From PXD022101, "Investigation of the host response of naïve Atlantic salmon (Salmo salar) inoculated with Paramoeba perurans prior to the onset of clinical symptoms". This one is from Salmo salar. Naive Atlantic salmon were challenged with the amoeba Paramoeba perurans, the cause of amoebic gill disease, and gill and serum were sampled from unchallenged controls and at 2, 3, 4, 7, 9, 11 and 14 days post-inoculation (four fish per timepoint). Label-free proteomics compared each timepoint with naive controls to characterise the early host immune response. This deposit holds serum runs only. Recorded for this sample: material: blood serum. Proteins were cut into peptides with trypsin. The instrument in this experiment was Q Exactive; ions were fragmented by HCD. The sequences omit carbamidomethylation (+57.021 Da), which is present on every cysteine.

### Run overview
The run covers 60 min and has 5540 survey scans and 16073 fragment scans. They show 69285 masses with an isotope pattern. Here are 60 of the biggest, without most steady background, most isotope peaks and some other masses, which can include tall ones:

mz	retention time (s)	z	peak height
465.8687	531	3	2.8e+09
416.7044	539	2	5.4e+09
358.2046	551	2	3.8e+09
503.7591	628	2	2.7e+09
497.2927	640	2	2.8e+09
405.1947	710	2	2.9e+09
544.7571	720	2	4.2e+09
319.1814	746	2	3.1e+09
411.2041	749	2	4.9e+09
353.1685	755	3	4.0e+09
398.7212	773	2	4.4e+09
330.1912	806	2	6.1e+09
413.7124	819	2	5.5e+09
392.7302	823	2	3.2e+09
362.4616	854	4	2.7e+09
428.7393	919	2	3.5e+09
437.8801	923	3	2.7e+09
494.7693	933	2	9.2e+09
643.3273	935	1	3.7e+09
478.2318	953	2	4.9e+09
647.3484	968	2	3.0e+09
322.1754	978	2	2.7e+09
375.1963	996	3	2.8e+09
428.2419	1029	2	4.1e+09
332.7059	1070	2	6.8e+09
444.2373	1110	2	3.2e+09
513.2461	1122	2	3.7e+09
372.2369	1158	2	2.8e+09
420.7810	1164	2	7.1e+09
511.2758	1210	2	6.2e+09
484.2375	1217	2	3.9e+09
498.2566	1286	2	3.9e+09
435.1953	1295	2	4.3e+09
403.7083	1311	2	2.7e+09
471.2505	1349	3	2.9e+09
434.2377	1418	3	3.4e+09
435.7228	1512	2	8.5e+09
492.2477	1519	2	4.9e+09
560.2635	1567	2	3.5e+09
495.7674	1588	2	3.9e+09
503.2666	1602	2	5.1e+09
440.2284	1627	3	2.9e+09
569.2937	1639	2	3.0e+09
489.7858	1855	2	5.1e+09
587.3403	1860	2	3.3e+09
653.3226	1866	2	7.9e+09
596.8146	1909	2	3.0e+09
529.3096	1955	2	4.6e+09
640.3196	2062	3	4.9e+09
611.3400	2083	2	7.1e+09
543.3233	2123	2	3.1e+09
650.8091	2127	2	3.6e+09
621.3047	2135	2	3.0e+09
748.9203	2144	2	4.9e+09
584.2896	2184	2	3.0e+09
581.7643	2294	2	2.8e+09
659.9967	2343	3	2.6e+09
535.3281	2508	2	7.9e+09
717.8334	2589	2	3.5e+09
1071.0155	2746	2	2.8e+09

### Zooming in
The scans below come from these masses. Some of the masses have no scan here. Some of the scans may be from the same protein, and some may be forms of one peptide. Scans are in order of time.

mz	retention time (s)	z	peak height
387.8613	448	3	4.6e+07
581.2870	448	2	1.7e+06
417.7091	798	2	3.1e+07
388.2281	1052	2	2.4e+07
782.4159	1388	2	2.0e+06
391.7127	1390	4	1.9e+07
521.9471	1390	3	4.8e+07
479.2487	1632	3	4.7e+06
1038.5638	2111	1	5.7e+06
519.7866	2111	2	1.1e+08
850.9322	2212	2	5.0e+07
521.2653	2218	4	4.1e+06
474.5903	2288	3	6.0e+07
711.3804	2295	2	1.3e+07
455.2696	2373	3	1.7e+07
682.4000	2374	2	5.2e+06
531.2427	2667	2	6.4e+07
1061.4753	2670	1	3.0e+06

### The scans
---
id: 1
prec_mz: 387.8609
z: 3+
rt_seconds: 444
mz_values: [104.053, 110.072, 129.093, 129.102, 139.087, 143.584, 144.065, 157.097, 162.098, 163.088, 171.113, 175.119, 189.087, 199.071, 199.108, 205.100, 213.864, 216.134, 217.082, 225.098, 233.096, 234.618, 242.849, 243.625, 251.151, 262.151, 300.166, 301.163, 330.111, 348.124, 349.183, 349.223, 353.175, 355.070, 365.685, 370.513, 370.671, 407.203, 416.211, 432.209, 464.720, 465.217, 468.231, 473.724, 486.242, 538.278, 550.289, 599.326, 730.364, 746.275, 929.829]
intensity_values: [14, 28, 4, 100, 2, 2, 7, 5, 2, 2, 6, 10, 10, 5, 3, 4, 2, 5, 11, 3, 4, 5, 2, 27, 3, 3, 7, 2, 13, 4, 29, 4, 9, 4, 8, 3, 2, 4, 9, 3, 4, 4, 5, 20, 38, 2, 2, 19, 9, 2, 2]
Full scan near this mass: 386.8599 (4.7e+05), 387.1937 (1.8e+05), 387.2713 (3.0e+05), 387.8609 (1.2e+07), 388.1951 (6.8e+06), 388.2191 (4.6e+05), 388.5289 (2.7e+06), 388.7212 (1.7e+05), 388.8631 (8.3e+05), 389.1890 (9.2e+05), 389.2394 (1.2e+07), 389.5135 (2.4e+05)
Fragment annotation:
* 175.12 = y(1) +R
* 262.15 = y(2) +S
* 349.18 = y(3) +S
* 486.24 = y(4) +H
* 243.63 = y(4)++
* 599.33 = y(5) +L
* 300.17 = y(5)++
* 730.36 = y(6) +M
* 365.69 = y(6)++
* 416.21 = y(7)++ +T
* 473.72 = y(8)++ +D
* 216.13 = b(2) +SK
* 432.21 = b(4) +DT
* 407.20 = b(7)++ +MLH
* 468.23 = y(4)-H2O
* 234.62 = y(4)-H2O++
* 464.72 = y(8)-H2O++
* 199.11 = b(2)-NH3
* 189.09 = internal DT-CO
* 199.07 = internal DT-H2O
* 205.10 = internal TM-CO
* 217.08 = internal DT
* 225.10 = internal HS
* 233.10 = internal TM
* 251.15 = internal LH
* 330.11 = internal DTM-H2O
* 348.12 = internal DTM
* 104.05 = imm M
* 110.07 = imm H
* 465.22 = y(8)-H2O++ isotope
Proposed sequence: SKDTMLHSSR
How sure: 0.99
From: Complement C5 isoform X1 (c5, A0A1S3PRG9)

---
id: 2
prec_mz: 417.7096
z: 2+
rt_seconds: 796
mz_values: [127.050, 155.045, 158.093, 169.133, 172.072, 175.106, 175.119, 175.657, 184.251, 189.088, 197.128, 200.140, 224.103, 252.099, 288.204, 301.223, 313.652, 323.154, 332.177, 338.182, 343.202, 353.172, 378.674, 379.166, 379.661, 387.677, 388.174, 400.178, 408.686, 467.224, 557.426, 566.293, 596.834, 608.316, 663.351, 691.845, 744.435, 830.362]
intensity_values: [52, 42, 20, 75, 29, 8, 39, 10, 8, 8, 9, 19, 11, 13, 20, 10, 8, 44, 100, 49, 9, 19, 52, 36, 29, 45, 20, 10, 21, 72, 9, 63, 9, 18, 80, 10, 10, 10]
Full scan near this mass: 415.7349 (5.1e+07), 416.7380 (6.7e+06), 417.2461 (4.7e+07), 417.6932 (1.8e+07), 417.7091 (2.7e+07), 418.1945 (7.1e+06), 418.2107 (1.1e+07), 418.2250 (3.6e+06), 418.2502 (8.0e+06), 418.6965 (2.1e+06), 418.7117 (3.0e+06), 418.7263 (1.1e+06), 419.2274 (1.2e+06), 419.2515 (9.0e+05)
Fragment annotation:
* 175.12 = y(1) +R
* 338.18 = y(2) +Y
* 467.22 = y(3) +E
* 566.29 = y(4) +V
* 663.35 = y(5) +P
* 332.18 = y(5)++
* 172.07 = b(2) +GN
* 158.09 = y(1)-NH3
* 155.05 = b(2)-NH3
* 252.10 = b(3)-NH3
* 169.13 = internal PV-CO
* 197.13 = internal PV
Proposed sequence: GNPVEYR
How sure: 0.99
From: Complement C5 isoform X1 (c5, A0A1S3PRG9)

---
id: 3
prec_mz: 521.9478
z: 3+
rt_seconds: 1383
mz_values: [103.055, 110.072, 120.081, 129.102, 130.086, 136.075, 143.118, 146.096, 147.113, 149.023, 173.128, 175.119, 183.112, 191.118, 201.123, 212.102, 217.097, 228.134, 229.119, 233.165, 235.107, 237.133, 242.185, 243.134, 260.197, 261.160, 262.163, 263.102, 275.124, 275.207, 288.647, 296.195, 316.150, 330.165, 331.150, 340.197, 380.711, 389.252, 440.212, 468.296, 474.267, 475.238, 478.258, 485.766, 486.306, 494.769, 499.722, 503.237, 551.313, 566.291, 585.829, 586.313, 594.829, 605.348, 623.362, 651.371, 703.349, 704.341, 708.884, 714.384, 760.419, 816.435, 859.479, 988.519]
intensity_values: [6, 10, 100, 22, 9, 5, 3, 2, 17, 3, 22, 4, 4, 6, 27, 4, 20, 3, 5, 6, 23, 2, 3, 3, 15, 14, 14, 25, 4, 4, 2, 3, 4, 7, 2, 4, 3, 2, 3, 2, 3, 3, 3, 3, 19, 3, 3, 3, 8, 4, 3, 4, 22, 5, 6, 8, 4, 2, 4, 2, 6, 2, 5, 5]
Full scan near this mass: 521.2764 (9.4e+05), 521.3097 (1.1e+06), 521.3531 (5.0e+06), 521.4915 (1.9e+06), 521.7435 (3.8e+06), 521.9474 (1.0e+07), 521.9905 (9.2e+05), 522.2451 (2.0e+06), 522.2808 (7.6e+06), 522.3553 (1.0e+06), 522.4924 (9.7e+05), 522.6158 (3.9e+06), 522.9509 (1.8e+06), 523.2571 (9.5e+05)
Fragment annotation:
* 147.11 = y(1) +K
* 275.21 = y(2) +K
* 389.25 = y(3) +N
* 486.31 = y(4) +P
* 623.36 = y(5) +H
* 760.42 = y(6) +H
* 380.71 = y(6)++
* 859.48 = y(7) +V
* 988.52 = y(8) +E
* 494.77 = y(8)++
* 551.31 = y(9)++ +I
* 594.83 = y(10)++ +S
* 651.37 = y(11)++ +I
* 708.88 = y(12)++ +D
* 263.10 = b(2) +FD
* 129.10 = y(1)-H2O
* 130.09 = y(1)-NH3
* 468.30 = y(4)-H2O
* 485.77 = y(8)-H2O++
* 585.83 = y(10)-H2O++
* 586.31 = y(10)-NH3++
* 235.11 = a(2)
* 173.13 = internal IS-CO
* 183.11 = internal IS-H2O
* 201.12 = internal IS
* 212.10 = internal PN
* 229.12 = internal DI
* 237.13 = internal VH
* 243.13 = internal IE
* 275.12 = internal HH
* 316.15 = internal DIS
* 330.17 = internal SIE
* 340.20 = internal PNK
* 503.24 = internal EVHH
* 110.07 = imm H
* 120.08 = imm F
Proposed sequence: FDISIEVHHPNKK
How sure: 0.99
From: Complement C5 isoform X1 (c5, A0A1S3PRG9)

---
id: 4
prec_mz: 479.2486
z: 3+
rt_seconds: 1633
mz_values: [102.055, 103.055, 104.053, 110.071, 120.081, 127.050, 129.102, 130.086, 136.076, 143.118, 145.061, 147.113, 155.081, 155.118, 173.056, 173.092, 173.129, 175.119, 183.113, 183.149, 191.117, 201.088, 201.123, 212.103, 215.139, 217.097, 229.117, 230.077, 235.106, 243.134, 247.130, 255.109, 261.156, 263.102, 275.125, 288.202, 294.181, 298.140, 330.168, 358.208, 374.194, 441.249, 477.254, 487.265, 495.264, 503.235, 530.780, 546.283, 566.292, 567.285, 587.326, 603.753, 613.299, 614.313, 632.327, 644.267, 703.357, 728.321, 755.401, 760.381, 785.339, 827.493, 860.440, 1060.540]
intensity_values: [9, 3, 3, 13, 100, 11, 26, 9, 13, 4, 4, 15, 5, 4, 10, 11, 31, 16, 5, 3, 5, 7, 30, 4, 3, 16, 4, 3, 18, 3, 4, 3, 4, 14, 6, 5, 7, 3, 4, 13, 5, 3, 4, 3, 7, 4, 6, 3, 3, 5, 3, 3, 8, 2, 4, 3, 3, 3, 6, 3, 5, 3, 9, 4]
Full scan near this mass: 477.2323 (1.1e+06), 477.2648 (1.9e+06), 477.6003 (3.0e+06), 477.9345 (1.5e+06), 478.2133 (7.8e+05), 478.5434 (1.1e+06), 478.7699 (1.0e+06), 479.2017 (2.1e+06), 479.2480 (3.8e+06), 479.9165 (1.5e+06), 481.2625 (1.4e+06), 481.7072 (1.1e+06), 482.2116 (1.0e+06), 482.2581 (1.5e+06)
Relative to scan 3, the neutral mass is about 128.10 Da lighter. Recurring here: that scan's b(2) and y(1). Shifted by that mass: that scan's y(3) to 261.16 (y(2) here), y(4) to 358.21 (y(3) here), y(5) to 495.26 (y(4) here), y(6) to 632.33 (y(5) here), y(8) to 860.44 (y(7) here).
Fragment annotation:
* 147.11 = y(1) +K
* 261.16 = y(2) +N
* 358.21 = y(3) +P
* 495.26 = y(4) +H
* 632.33 = y(5) +H
* 860.44 = y(7) +EV
* 487.27 = y(8)++ +I
* 1060.54 = y(9) +S
* 530.78 = y(9)++
* 587.33 = y(10)++ +I
* 263.10 = b(2) +FD
* 129.10 = y(1)-H2O
* 130.09 = y(1)-NH3
* 477.25 = y(4)-H2O
* 235.11 = a(2)
* 173.13 = internal IS-CO
* 183.11 = internal IS-H2O
* 201.12 = internal IS
* 212.10 = internal PN
* 215.14 = internal IE-CO
* 229.12 = internal DI
* 243.13 = internal IE
* 247.13 = internal HH-CO
* 275.13 = internal HH
* 330.17 = internal SIE
* 374.19 = internal VHH
* 503.24 = internal EVHH
* 102.06 = imm E
* 110.07 = imm H
* 120.08 = imm F
Proposed sequence: FDISIEVHHPNK
How sure: 0.99
From: Complement C5 isoform X1 (c5, A0A1S3PRG9)
Probably co-isolated: GDGDGDFFK (2+, m/z 479.20): b(2) 173.06, b(3) 230.08, y(2) 294.18, y(3) 441.25, y(5) 613.30, y(6) 728.32

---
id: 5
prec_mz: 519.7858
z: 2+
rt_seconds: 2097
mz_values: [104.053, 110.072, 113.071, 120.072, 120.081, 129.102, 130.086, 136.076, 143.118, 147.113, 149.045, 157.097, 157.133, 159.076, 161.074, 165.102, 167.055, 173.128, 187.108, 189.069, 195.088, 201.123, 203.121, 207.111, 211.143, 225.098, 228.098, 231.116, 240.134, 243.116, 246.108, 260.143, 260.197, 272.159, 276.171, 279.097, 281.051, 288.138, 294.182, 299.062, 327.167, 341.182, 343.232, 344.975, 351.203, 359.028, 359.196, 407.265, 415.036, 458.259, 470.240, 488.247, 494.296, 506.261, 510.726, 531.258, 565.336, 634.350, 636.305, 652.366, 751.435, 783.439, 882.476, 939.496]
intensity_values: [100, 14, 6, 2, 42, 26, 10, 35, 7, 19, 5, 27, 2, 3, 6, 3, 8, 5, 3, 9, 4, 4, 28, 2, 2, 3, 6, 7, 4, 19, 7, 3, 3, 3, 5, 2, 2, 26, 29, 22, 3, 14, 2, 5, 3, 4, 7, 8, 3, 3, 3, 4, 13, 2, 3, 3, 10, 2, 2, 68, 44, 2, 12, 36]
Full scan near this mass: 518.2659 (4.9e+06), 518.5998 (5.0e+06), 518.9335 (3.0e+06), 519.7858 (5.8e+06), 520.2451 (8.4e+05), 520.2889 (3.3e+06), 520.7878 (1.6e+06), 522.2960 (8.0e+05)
Fragment annotation:
* 147.11 = y(1) +K
* 294.18 = y(2) +F
* 407.27 = y(3) +L
* 494.30 = y(4) +S
* 565.34 = y(5) +A
* 652.37 = y(6) +S
* 751.44 = y(7) +V
* 882.48 = y(8) +M
* 939.50 = y(9) +G
* 157.10 = b(2) +VG
* 288.14 = b(3) +M
* 130.09 = y(1)-NH3
* 276.17 = y(2)-H2O
* 634.35 = y(6)-H2O
* 129.10 = a(2)
* 260.14 = a(3)
* 159.08 = internal SA
* 161.07 = internal GM-CO
* 173.13 = internal SL-CO
* 187.11 = internal VS
* 189.07 = internal GM
* 201.12 = internal SL
* 203.12 = internal MV-CO
* 228.10 = internal SAS-H2O
* 231.12 = internal MV
* 246.11 = internal SAS
* 272.16 = internal ASL
* 104.05 = imm M
* 120.08 = imm F
Proposed sequence: VGMVSASLFK
How sure: 0.99
From: Complement C5 isoform X1 (c5, A0A1S3PRG9)

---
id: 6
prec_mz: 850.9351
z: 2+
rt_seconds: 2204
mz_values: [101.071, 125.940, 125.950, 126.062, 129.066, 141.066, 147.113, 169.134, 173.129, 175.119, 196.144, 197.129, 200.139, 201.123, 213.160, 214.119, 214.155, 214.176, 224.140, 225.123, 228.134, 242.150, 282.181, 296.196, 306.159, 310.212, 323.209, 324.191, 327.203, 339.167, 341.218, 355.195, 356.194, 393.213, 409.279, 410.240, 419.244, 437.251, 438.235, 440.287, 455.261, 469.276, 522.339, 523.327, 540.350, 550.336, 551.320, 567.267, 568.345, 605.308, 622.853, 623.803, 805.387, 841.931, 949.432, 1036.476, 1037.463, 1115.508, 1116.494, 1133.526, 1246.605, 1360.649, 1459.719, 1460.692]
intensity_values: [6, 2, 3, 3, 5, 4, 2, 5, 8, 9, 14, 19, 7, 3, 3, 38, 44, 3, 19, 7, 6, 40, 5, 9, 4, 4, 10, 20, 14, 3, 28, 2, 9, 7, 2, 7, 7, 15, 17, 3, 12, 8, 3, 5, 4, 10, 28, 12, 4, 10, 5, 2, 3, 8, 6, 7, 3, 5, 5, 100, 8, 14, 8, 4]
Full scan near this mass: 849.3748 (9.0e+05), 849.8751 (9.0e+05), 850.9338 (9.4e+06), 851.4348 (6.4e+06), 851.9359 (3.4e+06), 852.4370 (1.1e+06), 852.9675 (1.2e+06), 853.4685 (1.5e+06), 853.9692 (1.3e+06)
Fragment annotation:
* 175.12 = y(1) +R
* 306.16 = y(2) +M
* 419.24 = y(3) +I
* 605.31 = y(5) +GE
* 805.39 = y(7) +AE
* 949.43 = y(9) +GS
* 1036.48 = y(10) +S
* 1133.53 = y(11) +P
* 567.27 = y(11)++
* 1246.61 = y(12) +L
* 623.80 = y(12)++
* 1360.65 = y(13) +N
* 1459.72 = y(14) +V
* 242.15 = b(2) +QL
* 341.22 = b(3) +V
* 455.26 = b(4) +N
* 568.35 = b(5) +L
* 1115.51 = y(11)-H2O
* 1116.49 = y(11)-NH3
* 224.14 = b(2)-H2O
* 225.12 = b(2)-NH3
* 323.21 = b(3)-H2O
* 324.19 = b(3)-NH3
* 437.25 = b(4)-H2O
* 438.24 = b(4)-NH3
* 550.34 = b(5)-H2O
* 551.32 = b(5)-NH3
* 101.07 = a(1)
* 214.16 = a(2)
* 540.35 = a(5)
* 841.93 = p-H2O++
* 200.14 = internal NL-CO
* 213.16 = internal LV
* 214.12 = internal VN
* 228.13 = internal NL
* 327.20 = internal LVN
* 355.20 = internal LPSG
* 440.29 = internal LVNL
Proposed sequence: QLVNLPSGSAEGEIMR
How sure: 0.99
From: Complement C5 isoform X1 (c5, A0A1S3PRG9)

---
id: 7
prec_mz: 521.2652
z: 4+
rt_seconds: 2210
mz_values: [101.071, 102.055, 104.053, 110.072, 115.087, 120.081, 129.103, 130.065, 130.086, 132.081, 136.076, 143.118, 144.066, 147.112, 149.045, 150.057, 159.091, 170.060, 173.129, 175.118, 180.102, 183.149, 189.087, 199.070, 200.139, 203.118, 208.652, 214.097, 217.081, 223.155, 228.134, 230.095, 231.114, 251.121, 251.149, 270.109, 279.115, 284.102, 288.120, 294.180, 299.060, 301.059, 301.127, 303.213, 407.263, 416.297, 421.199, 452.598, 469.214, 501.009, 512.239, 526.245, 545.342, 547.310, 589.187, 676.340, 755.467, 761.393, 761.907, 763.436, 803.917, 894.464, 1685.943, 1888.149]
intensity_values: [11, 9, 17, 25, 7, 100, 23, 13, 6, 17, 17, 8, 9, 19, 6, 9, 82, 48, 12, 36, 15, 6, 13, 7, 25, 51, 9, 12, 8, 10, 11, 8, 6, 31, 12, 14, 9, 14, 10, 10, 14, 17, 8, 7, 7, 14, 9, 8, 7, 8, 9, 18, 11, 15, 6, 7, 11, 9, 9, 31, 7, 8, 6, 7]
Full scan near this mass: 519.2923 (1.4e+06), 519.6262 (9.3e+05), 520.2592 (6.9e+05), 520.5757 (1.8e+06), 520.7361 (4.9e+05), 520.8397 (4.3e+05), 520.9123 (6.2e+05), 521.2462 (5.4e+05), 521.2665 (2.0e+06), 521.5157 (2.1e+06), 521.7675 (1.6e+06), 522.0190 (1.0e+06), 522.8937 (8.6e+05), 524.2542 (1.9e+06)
Fragment annotation:
* 175.12 = y(1) +R
* 303.21 = y(2) +K
* 416.30 = y(3) +L
* 208.65 = y(3)++
* 545.34 = y(4) +E
* 755.47 = y(6) +PL
* 547.31 = y(9)++ +HNS
* 676.34 = y(11)++ +EE
* 761.39 = y(13)++ +GL
* 301.13 = b(2) +WN
* 200.14 = y(3)-NH3++
* 284.10 = b(2)-NH3
* 102.06 = imm E
* 104.05 = imm M
* 110.07 = imm H
* 159.09 = imm W
Proposed sequence: WNIM[+15.9949]GLEEHNSPLELKR
How sure: 0.99
From: Complement C5 isoform X1 (c5, A0A1S3PRG9)

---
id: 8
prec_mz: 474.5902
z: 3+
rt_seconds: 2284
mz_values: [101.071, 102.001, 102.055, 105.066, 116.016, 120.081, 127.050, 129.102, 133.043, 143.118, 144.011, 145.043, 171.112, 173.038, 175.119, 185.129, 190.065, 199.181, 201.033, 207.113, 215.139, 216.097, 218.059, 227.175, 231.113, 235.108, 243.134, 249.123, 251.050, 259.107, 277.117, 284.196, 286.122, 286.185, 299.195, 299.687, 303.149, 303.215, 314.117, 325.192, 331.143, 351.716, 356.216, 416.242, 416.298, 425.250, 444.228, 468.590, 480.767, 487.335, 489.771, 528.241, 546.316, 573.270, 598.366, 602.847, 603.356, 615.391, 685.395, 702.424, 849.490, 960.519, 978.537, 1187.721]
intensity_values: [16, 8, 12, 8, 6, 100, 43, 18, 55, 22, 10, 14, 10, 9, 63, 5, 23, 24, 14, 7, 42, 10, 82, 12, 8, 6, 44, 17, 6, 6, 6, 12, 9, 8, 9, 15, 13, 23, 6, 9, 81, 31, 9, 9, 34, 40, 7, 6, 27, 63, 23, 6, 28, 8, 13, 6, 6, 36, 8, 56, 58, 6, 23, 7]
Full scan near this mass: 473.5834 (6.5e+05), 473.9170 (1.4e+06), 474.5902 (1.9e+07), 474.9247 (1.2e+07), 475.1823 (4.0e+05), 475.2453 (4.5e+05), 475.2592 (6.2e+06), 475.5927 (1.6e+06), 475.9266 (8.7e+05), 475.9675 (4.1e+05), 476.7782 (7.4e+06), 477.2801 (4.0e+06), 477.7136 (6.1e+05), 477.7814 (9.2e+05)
Fragment annotation:
* 175.12 = y(1) +R
* 303.22 = y(2) +K
* 416.30 = y(3) +L
* 487.34 = y(4) +A
* 615.39 = y(5) +Q
* 702.42 = y(6) +S
* 351.72 = y(6)++
* 849.49 = y(7) +F
* 425.25 = y(7)++
* 978.54 = y(8) +E
* 489.77 = y(8)++
* 546.32 = y(9)++ +L
* 218.06 = b(2) +CG
* 331.14 = b(3) +L
* 444.23 = b(4) +L
* 573.27 = b(5) +E
* 286.19 = y(2)-NH3
* 598.37 = y(5)-NH3
* 299.69 = y(5)-NH3++
* 685.40 = y(6)-NH3
* 416.24 = y(7)-H2O++
* 960.52 = y(8)-H2O
* 480.77 = y(8)-H2O++
* 133.04 = a(1)
* 190.07 = a(2)
* 303.15 = a(3)
* 468.59 = p-H2O+++
* 143.12 = internal GL-CO
* 171.11 = internal GL
* 185.13 = internal AL
* 199.18 = internal LL-CO
* 207.11 = internal FS-CO
* 215.14 = internal LE-CO
* 216.10 = internal SQ
* 227.18 = internal LL
* 235.11 = internal FS
* 243.13 = internal LE
* 249.12 = internal EF-CO
* 259.11 = internal EF-H2O
* 277.12 = internal EF
* 284.20 = internal GLL
* 356.22 = internal LLE
* 101.07 = imm Q
* 102.06 = imm E
* 120.08 = imm F
Proposed sequence: CGLLEFSQALKR
How sure: 0.99
From: Complement C5 isoform X1 (c5, A0A1S3PRG9)

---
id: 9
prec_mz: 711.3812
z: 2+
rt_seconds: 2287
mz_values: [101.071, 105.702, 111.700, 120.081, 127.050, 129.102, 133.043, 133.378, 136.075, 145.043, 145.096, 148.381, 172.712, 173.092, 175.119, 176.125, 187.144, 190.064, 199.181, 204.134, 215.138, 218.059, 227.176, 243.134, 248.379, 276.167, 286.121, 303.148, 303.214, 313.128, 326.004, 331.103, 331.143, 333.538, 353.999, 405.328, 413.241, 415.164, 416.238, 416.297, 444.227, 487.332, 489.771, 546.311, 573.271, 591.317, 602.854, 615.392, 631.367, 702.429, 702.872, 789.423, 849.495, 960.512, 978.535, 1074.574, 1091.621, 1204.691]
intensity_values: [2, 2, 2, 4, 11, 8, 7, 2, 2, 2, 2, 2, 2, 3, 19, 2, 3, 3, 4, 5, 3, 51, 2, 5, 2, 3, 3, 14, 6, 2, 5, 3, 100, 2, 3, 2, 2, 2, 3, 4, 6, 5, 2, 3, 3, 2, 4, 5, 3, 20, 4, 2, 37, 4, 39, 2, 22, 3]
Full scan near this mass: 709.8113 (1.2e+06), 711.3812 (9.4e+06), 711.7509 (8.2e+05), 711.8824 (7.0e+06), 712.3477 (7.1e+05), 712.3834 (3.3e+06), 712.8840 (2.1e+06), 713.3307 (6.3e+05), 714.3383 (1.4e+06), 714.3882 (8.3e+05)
The same neutral mass as scan 8, at another charge and at about the same time. Recurring here: that scan's y(3), y(4), y(5), y(6), y(7), y(8), y(8)++ and y(9)++.
Fragment annotation:
* 175.12 = y(1) +R
* 303.21 = y(2) +K
* 416.30 = y(3) +L
* 487.33 = y(4) +A
* 615.39 = y(5) +Q
* 702.43 = y(6) +S
* 849.50 = y(7) +F
* 978.54 = y(8) +E
* 489.77 = y(8)++
* 1091.62 = y(9) +L
* 546.31 = y(9)++
* 1204.69 = y(10) +L
* 602.85 = y(10)++
* 631.37 = y(11)++ +G
* 218.06 = b(2) +CG
* 331.14 = b(3) +L
* 444.23 = b(4) +L
* 573.27 = b(5) +E
* 313.13 = b(3)-H2O
* 133.04 = a(1)
* 190.06 = a(2)
* 303.15 = a(3)
* 702.87 = p-NH3++
* 199.18 = internal LL-CO
* 215.14 = internal LE-CO
* 227.18 = internal LL
* 243.13 = internal LE
* 413.24 = internal GLLE
* 101.07 = imm Q
* 120.08 = imm F
Proposed sequence: CGLLEFSQALKR
How sure: 0.99
From: Complement C5 isoform X1 (c5, A0A1S3PRG9)

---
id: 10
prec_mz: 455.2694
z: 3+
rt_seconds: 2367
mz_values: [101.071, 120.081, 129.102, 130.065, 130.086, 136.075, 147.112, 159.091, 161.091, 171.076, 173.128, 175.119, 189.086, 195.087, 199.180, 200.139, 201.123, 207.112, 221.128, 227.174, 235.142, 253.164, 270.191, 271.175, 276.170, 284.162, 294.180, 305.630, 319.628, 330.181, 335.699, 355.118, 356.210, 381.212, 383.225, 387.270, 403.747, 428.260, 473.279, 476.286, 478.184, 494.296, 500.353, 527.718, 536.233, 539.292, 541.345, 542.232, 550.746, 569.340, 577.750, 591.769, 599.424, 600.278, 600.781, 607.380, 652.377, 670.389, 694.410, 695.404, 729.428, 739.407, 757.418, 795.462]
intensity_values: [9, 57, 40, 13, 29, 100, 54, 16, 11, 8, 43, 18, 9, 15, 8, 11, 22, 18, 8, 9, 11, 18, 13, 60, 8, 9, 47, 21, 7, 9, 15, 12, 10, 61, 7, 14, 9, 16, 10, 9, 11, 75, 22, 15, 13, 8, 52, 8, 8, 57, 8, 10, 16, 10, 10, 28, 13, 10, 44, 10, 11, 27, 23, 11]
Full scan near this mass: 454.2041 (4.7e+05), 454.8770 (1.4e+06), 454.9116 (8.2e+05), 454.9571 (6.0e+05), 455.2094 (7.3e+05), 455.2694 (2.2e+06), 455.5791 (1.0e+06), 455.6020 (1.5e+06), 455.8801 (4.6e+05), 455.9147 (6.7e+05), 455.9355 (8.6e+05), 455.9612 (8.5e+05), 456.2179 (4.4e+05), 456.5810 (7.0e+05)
Fragment annotation:
* 147.11 = y(1) +K
* 294.18 = y(2) +F
* 381.21 = y(3) +S
* 494.30 = y(4) +L
* 607.38 = y(5) +I
* 694.41 = y(6) +S
* 795.46 = y(7) +T
* 270.19 = b(2) +IR
* 569.34 = b(5) +EGI
* 670.39 = b(6) +T
* 335.70 = b(6)++
* 757.42 = b(7) +S
* 129.10 = y(1)-H2O
* 130.09 = y(1)-NH3
* 476.29 = y(4)-H2O
* 539.29 = y(10)-NH3++
* 253.16 = b(2)-NH3
* 276.17 = b(5)-H2O++
* 652.38 = b(6)-H2O
* 739.41 = b(7)-H2O
* 541.35 = a(5)
* 729.43 = a(7)
* 161.09 = internal TS-CO
* 171.08 = internal TS-H2O
* 173.13 = internal SI-CO
* 189.09 = internal TS
* 199.18 = internal IL-CO
* 201.12 = internal SI
* 227.17 = internal IL
* 120.08 = imm F
Proposed sequence: IREGITSILSFK
How sure: 0.99
From: Complement C5 isoform X1 (c5, A0A1S3PRG9)
Probably co-isolated: GHCPWQVLLVR (3+, m/z 455.58): y(1) 175.12, b(2) 195.09, b(3) 355.12, y(3) 387.27, y(4) 500.35, y(5) 599.42

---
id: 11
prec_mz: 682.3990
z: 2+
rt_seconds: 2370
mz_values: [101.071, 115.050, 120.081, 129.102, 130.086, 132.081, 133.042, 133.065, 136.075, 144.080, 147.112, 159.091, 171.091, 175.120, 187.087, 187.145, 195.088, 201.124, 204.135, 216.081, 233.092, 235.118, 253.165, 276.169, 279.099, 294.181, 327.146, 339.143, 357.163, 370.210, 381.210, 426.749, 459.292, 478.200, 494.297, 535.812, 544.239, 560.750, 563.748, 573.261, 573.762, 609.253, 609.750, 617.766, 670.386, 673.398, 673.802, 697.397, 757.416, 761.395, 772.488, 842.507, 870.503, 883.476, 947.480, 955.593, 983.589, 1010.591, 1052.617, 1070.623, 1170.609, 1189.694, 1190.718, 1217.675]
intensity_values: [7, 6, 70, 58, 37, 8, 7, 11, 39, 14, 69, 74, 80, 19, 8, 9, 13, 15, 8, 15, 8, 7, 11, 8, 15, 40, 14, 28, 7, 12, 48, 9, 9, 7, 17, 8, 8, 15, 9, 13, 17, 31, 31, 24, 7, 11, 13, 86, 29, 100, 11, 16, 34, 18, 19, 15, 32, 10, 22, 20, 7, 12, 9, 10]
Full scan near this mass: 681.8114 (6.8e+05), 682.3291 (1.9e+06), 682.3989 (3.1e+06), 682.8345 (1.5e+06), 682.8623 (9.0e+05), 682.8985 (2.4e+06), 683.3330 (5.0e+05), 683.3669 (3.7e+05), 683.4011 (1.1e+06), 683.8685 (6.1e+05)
The same neutral mass as scan 10, in a different charge state and at about the same time. Shared peaks include scan 10's b(6), b(7), y(1), y(2), y(3) and y(4).
Fragment annotation:
* 147.11 = y(1) +K
* 294.18 = y(2) +F
* 381.21 = y(3) +S
* 494.30 = y(4) +L
* 670.39 = b(6)
* 757.42 = b(7) +S
* 870.50 = b(8) +I
* 983.59 = b(9) +L
* 1070.62 = b(10) +S
* 535.81 = b(10)++
* 1217.68 = b(11) +F
* 129.10 = y(1)-H2O
* 130.09 = y(1)-NH3
* 276.17 = y(2)-H2O
* 253.17 = b(2)-NH3
* 370.21 = b(7)-H2O++
* 426.75 = b(8)-H2O++
* 1052.62 = b(10)-H2O
* 842.51 = a(8)
* 955.59 = a(9)
* 1189.69 = a(11)
* 673.40 = p-H2O++
* 120.08 = imm F
Proposed sequence: IREGITSILSFK
How sure: 0.99
From: Complement C5 isoform X1 (c5, A0A1S3PRG9)

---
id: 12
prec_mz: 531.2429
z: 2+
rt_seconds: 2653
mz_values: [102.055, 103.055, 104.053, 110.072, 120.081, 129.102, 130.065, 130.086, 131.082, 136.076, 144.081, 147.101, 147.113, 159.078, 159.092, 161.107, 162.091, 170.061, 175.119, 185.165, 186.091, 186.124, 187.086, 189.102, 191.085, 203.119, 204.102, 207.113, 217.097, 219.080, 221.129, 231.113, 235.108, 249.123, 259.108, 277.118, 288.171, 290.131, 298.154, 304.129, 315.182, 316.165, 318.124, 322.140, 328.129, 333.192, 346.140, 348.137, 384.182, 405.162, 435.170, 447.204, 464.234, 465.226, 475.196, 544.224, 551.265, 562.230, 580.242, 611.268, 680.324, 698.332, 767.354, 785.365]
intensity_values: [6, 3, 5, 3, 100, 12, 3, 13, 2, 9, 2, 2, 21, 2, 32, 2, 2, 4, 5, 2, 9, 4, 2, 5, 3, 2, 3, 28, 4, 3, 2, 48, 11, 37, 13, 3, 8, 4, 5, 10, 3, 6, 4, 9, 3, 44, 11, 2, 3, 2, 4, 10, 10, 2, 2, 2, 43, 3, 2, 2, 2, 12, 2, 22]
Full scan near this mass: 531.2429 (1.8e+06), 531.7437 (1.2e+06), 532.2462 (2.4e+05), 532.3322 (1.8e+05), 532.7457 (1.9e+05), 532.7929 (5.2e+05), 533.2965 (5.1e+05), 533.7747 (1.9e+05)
Fragment annotation:
* 147.11 = y(1) +K
* 333.19 = y(2) +W
* 464.23 = y(3) +M
* 551.27 = y(4) +S
* 698.33 = y(5) +F
* 785.37 = y(6) +S
* 277.12 = b(2) +EF
* 129.10 = y(1)-H2O
* 130.09 = y(1)-NH3
* 315.18 = y(2)-H2O
* 316.17 = y(2)-NH3
* 447.20 = y(3)-NH3
* 680.32 = y(5)-H2O
* 767.35 = y(6)-H2O
* 384.18 = y(6)-H2O++
* 259.11 = b(2)-H2O
* 346.14 = b(3)-H2O
* 580.24 = b(5)-H2O
* 102.06 = a(1)
* 249.12 = a(2)
* 191.09 = internal SM-CO
* 207.11 = internal FS-CO
* 217.10 = internal FS-H2O
* 219.08 = internal SM
* 235.11 = internal FS
* 304.13 = internal SFS-H2O
* 322.14 = internal SFS
* 405.16 = internal SMW
* 104.05 = imm M
* 120.08 = imm F
* 159.09 = imm W
Proposed sequence: EFSFSMWK
How sure: 0.99
From: Complement C5 isoform X1 (c5, A0A1S3PRG9)

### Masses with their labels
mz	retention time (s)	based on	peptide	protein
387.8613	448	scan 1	SKDTMLHSSR	Complement C5 isoform X1 (A0A1S3PRG9)
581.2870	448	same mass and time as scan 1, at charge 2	SKDTMLHSSR	Complement C5 isoform X1 (A0A1S3PRG9)
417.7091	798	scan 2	GNPVEYR	Complement C5 isoform X1 (A0A1S3PRG9)
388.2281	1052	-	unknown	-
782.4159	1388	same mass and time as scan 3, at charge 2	FDISIEVHHPNKK	Complement C5 isoform X1 (A0A1S3PRG9)
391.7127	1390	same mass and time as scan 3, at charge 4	FDISIEVHHPNKK	Complement C5 isoform X1 (A0A1S3PRG9)
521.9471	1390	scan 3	FDISIEVHHPNKK	Complement C5 isoform X1 (A0A1S3PRG9)
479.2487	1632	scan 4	FDISIEVHHPNK	Complement C5 isoform X1 (A0A1S3PRG9)
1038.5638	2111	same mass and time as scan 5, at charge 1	VGMVSASLFK	Complement C5 isoform X1 (A0A1S3PRG9)
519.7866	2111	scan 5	VGMVSASLFK	Complement C5 isoform X1 (A0A1S3PRG9)
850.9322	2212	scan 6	QLVNLPSGSAEGEIMR	Complement C5 isoform X1 (A0A1S3PRG9)
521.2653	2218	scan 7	WNIM[+15.9949]GLEEHNSPLELKR	Complement C5 isoform X1 (A0A1S3PRG9)
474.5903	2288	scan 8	CGLLEFSQALKR	Complement C5 isoform X1 (A0A1S3PRG9)
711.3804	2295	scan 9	CGLLEFSQALKR	Complement C5 isoform X1 (A0A1S3PRG9)
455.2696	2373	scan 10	IREGITSILSFK	Complement C5 isoform X1 (A0A1S3PRG9)
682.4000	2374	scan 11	IREGITSILSFK	Complement C5 isoform X1 (A0A1S3PRG9)
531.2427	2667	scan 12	EFSFSMWK	Complement C5 isoform X1 (A0A1S3PRG9)
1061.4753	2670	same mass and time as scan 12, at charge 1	EFSFSMWK	Complement C5 isoform X1 (A0A1S3PRG9)

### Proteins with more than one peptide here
- Scans 1, 2, 3, 4, 5, 6, 7, 8, 9, 10, 11 and 12: 10 peptides of Complement C5 isoform X1 (c5, A0A1S3PRG9). These scans cover residues 1014-1029, 1046-1062, 1064-1075, 1079-1086, 1174-1185, 1235-1241, 1393-1415 and 1499-1508 of its 1692 residues.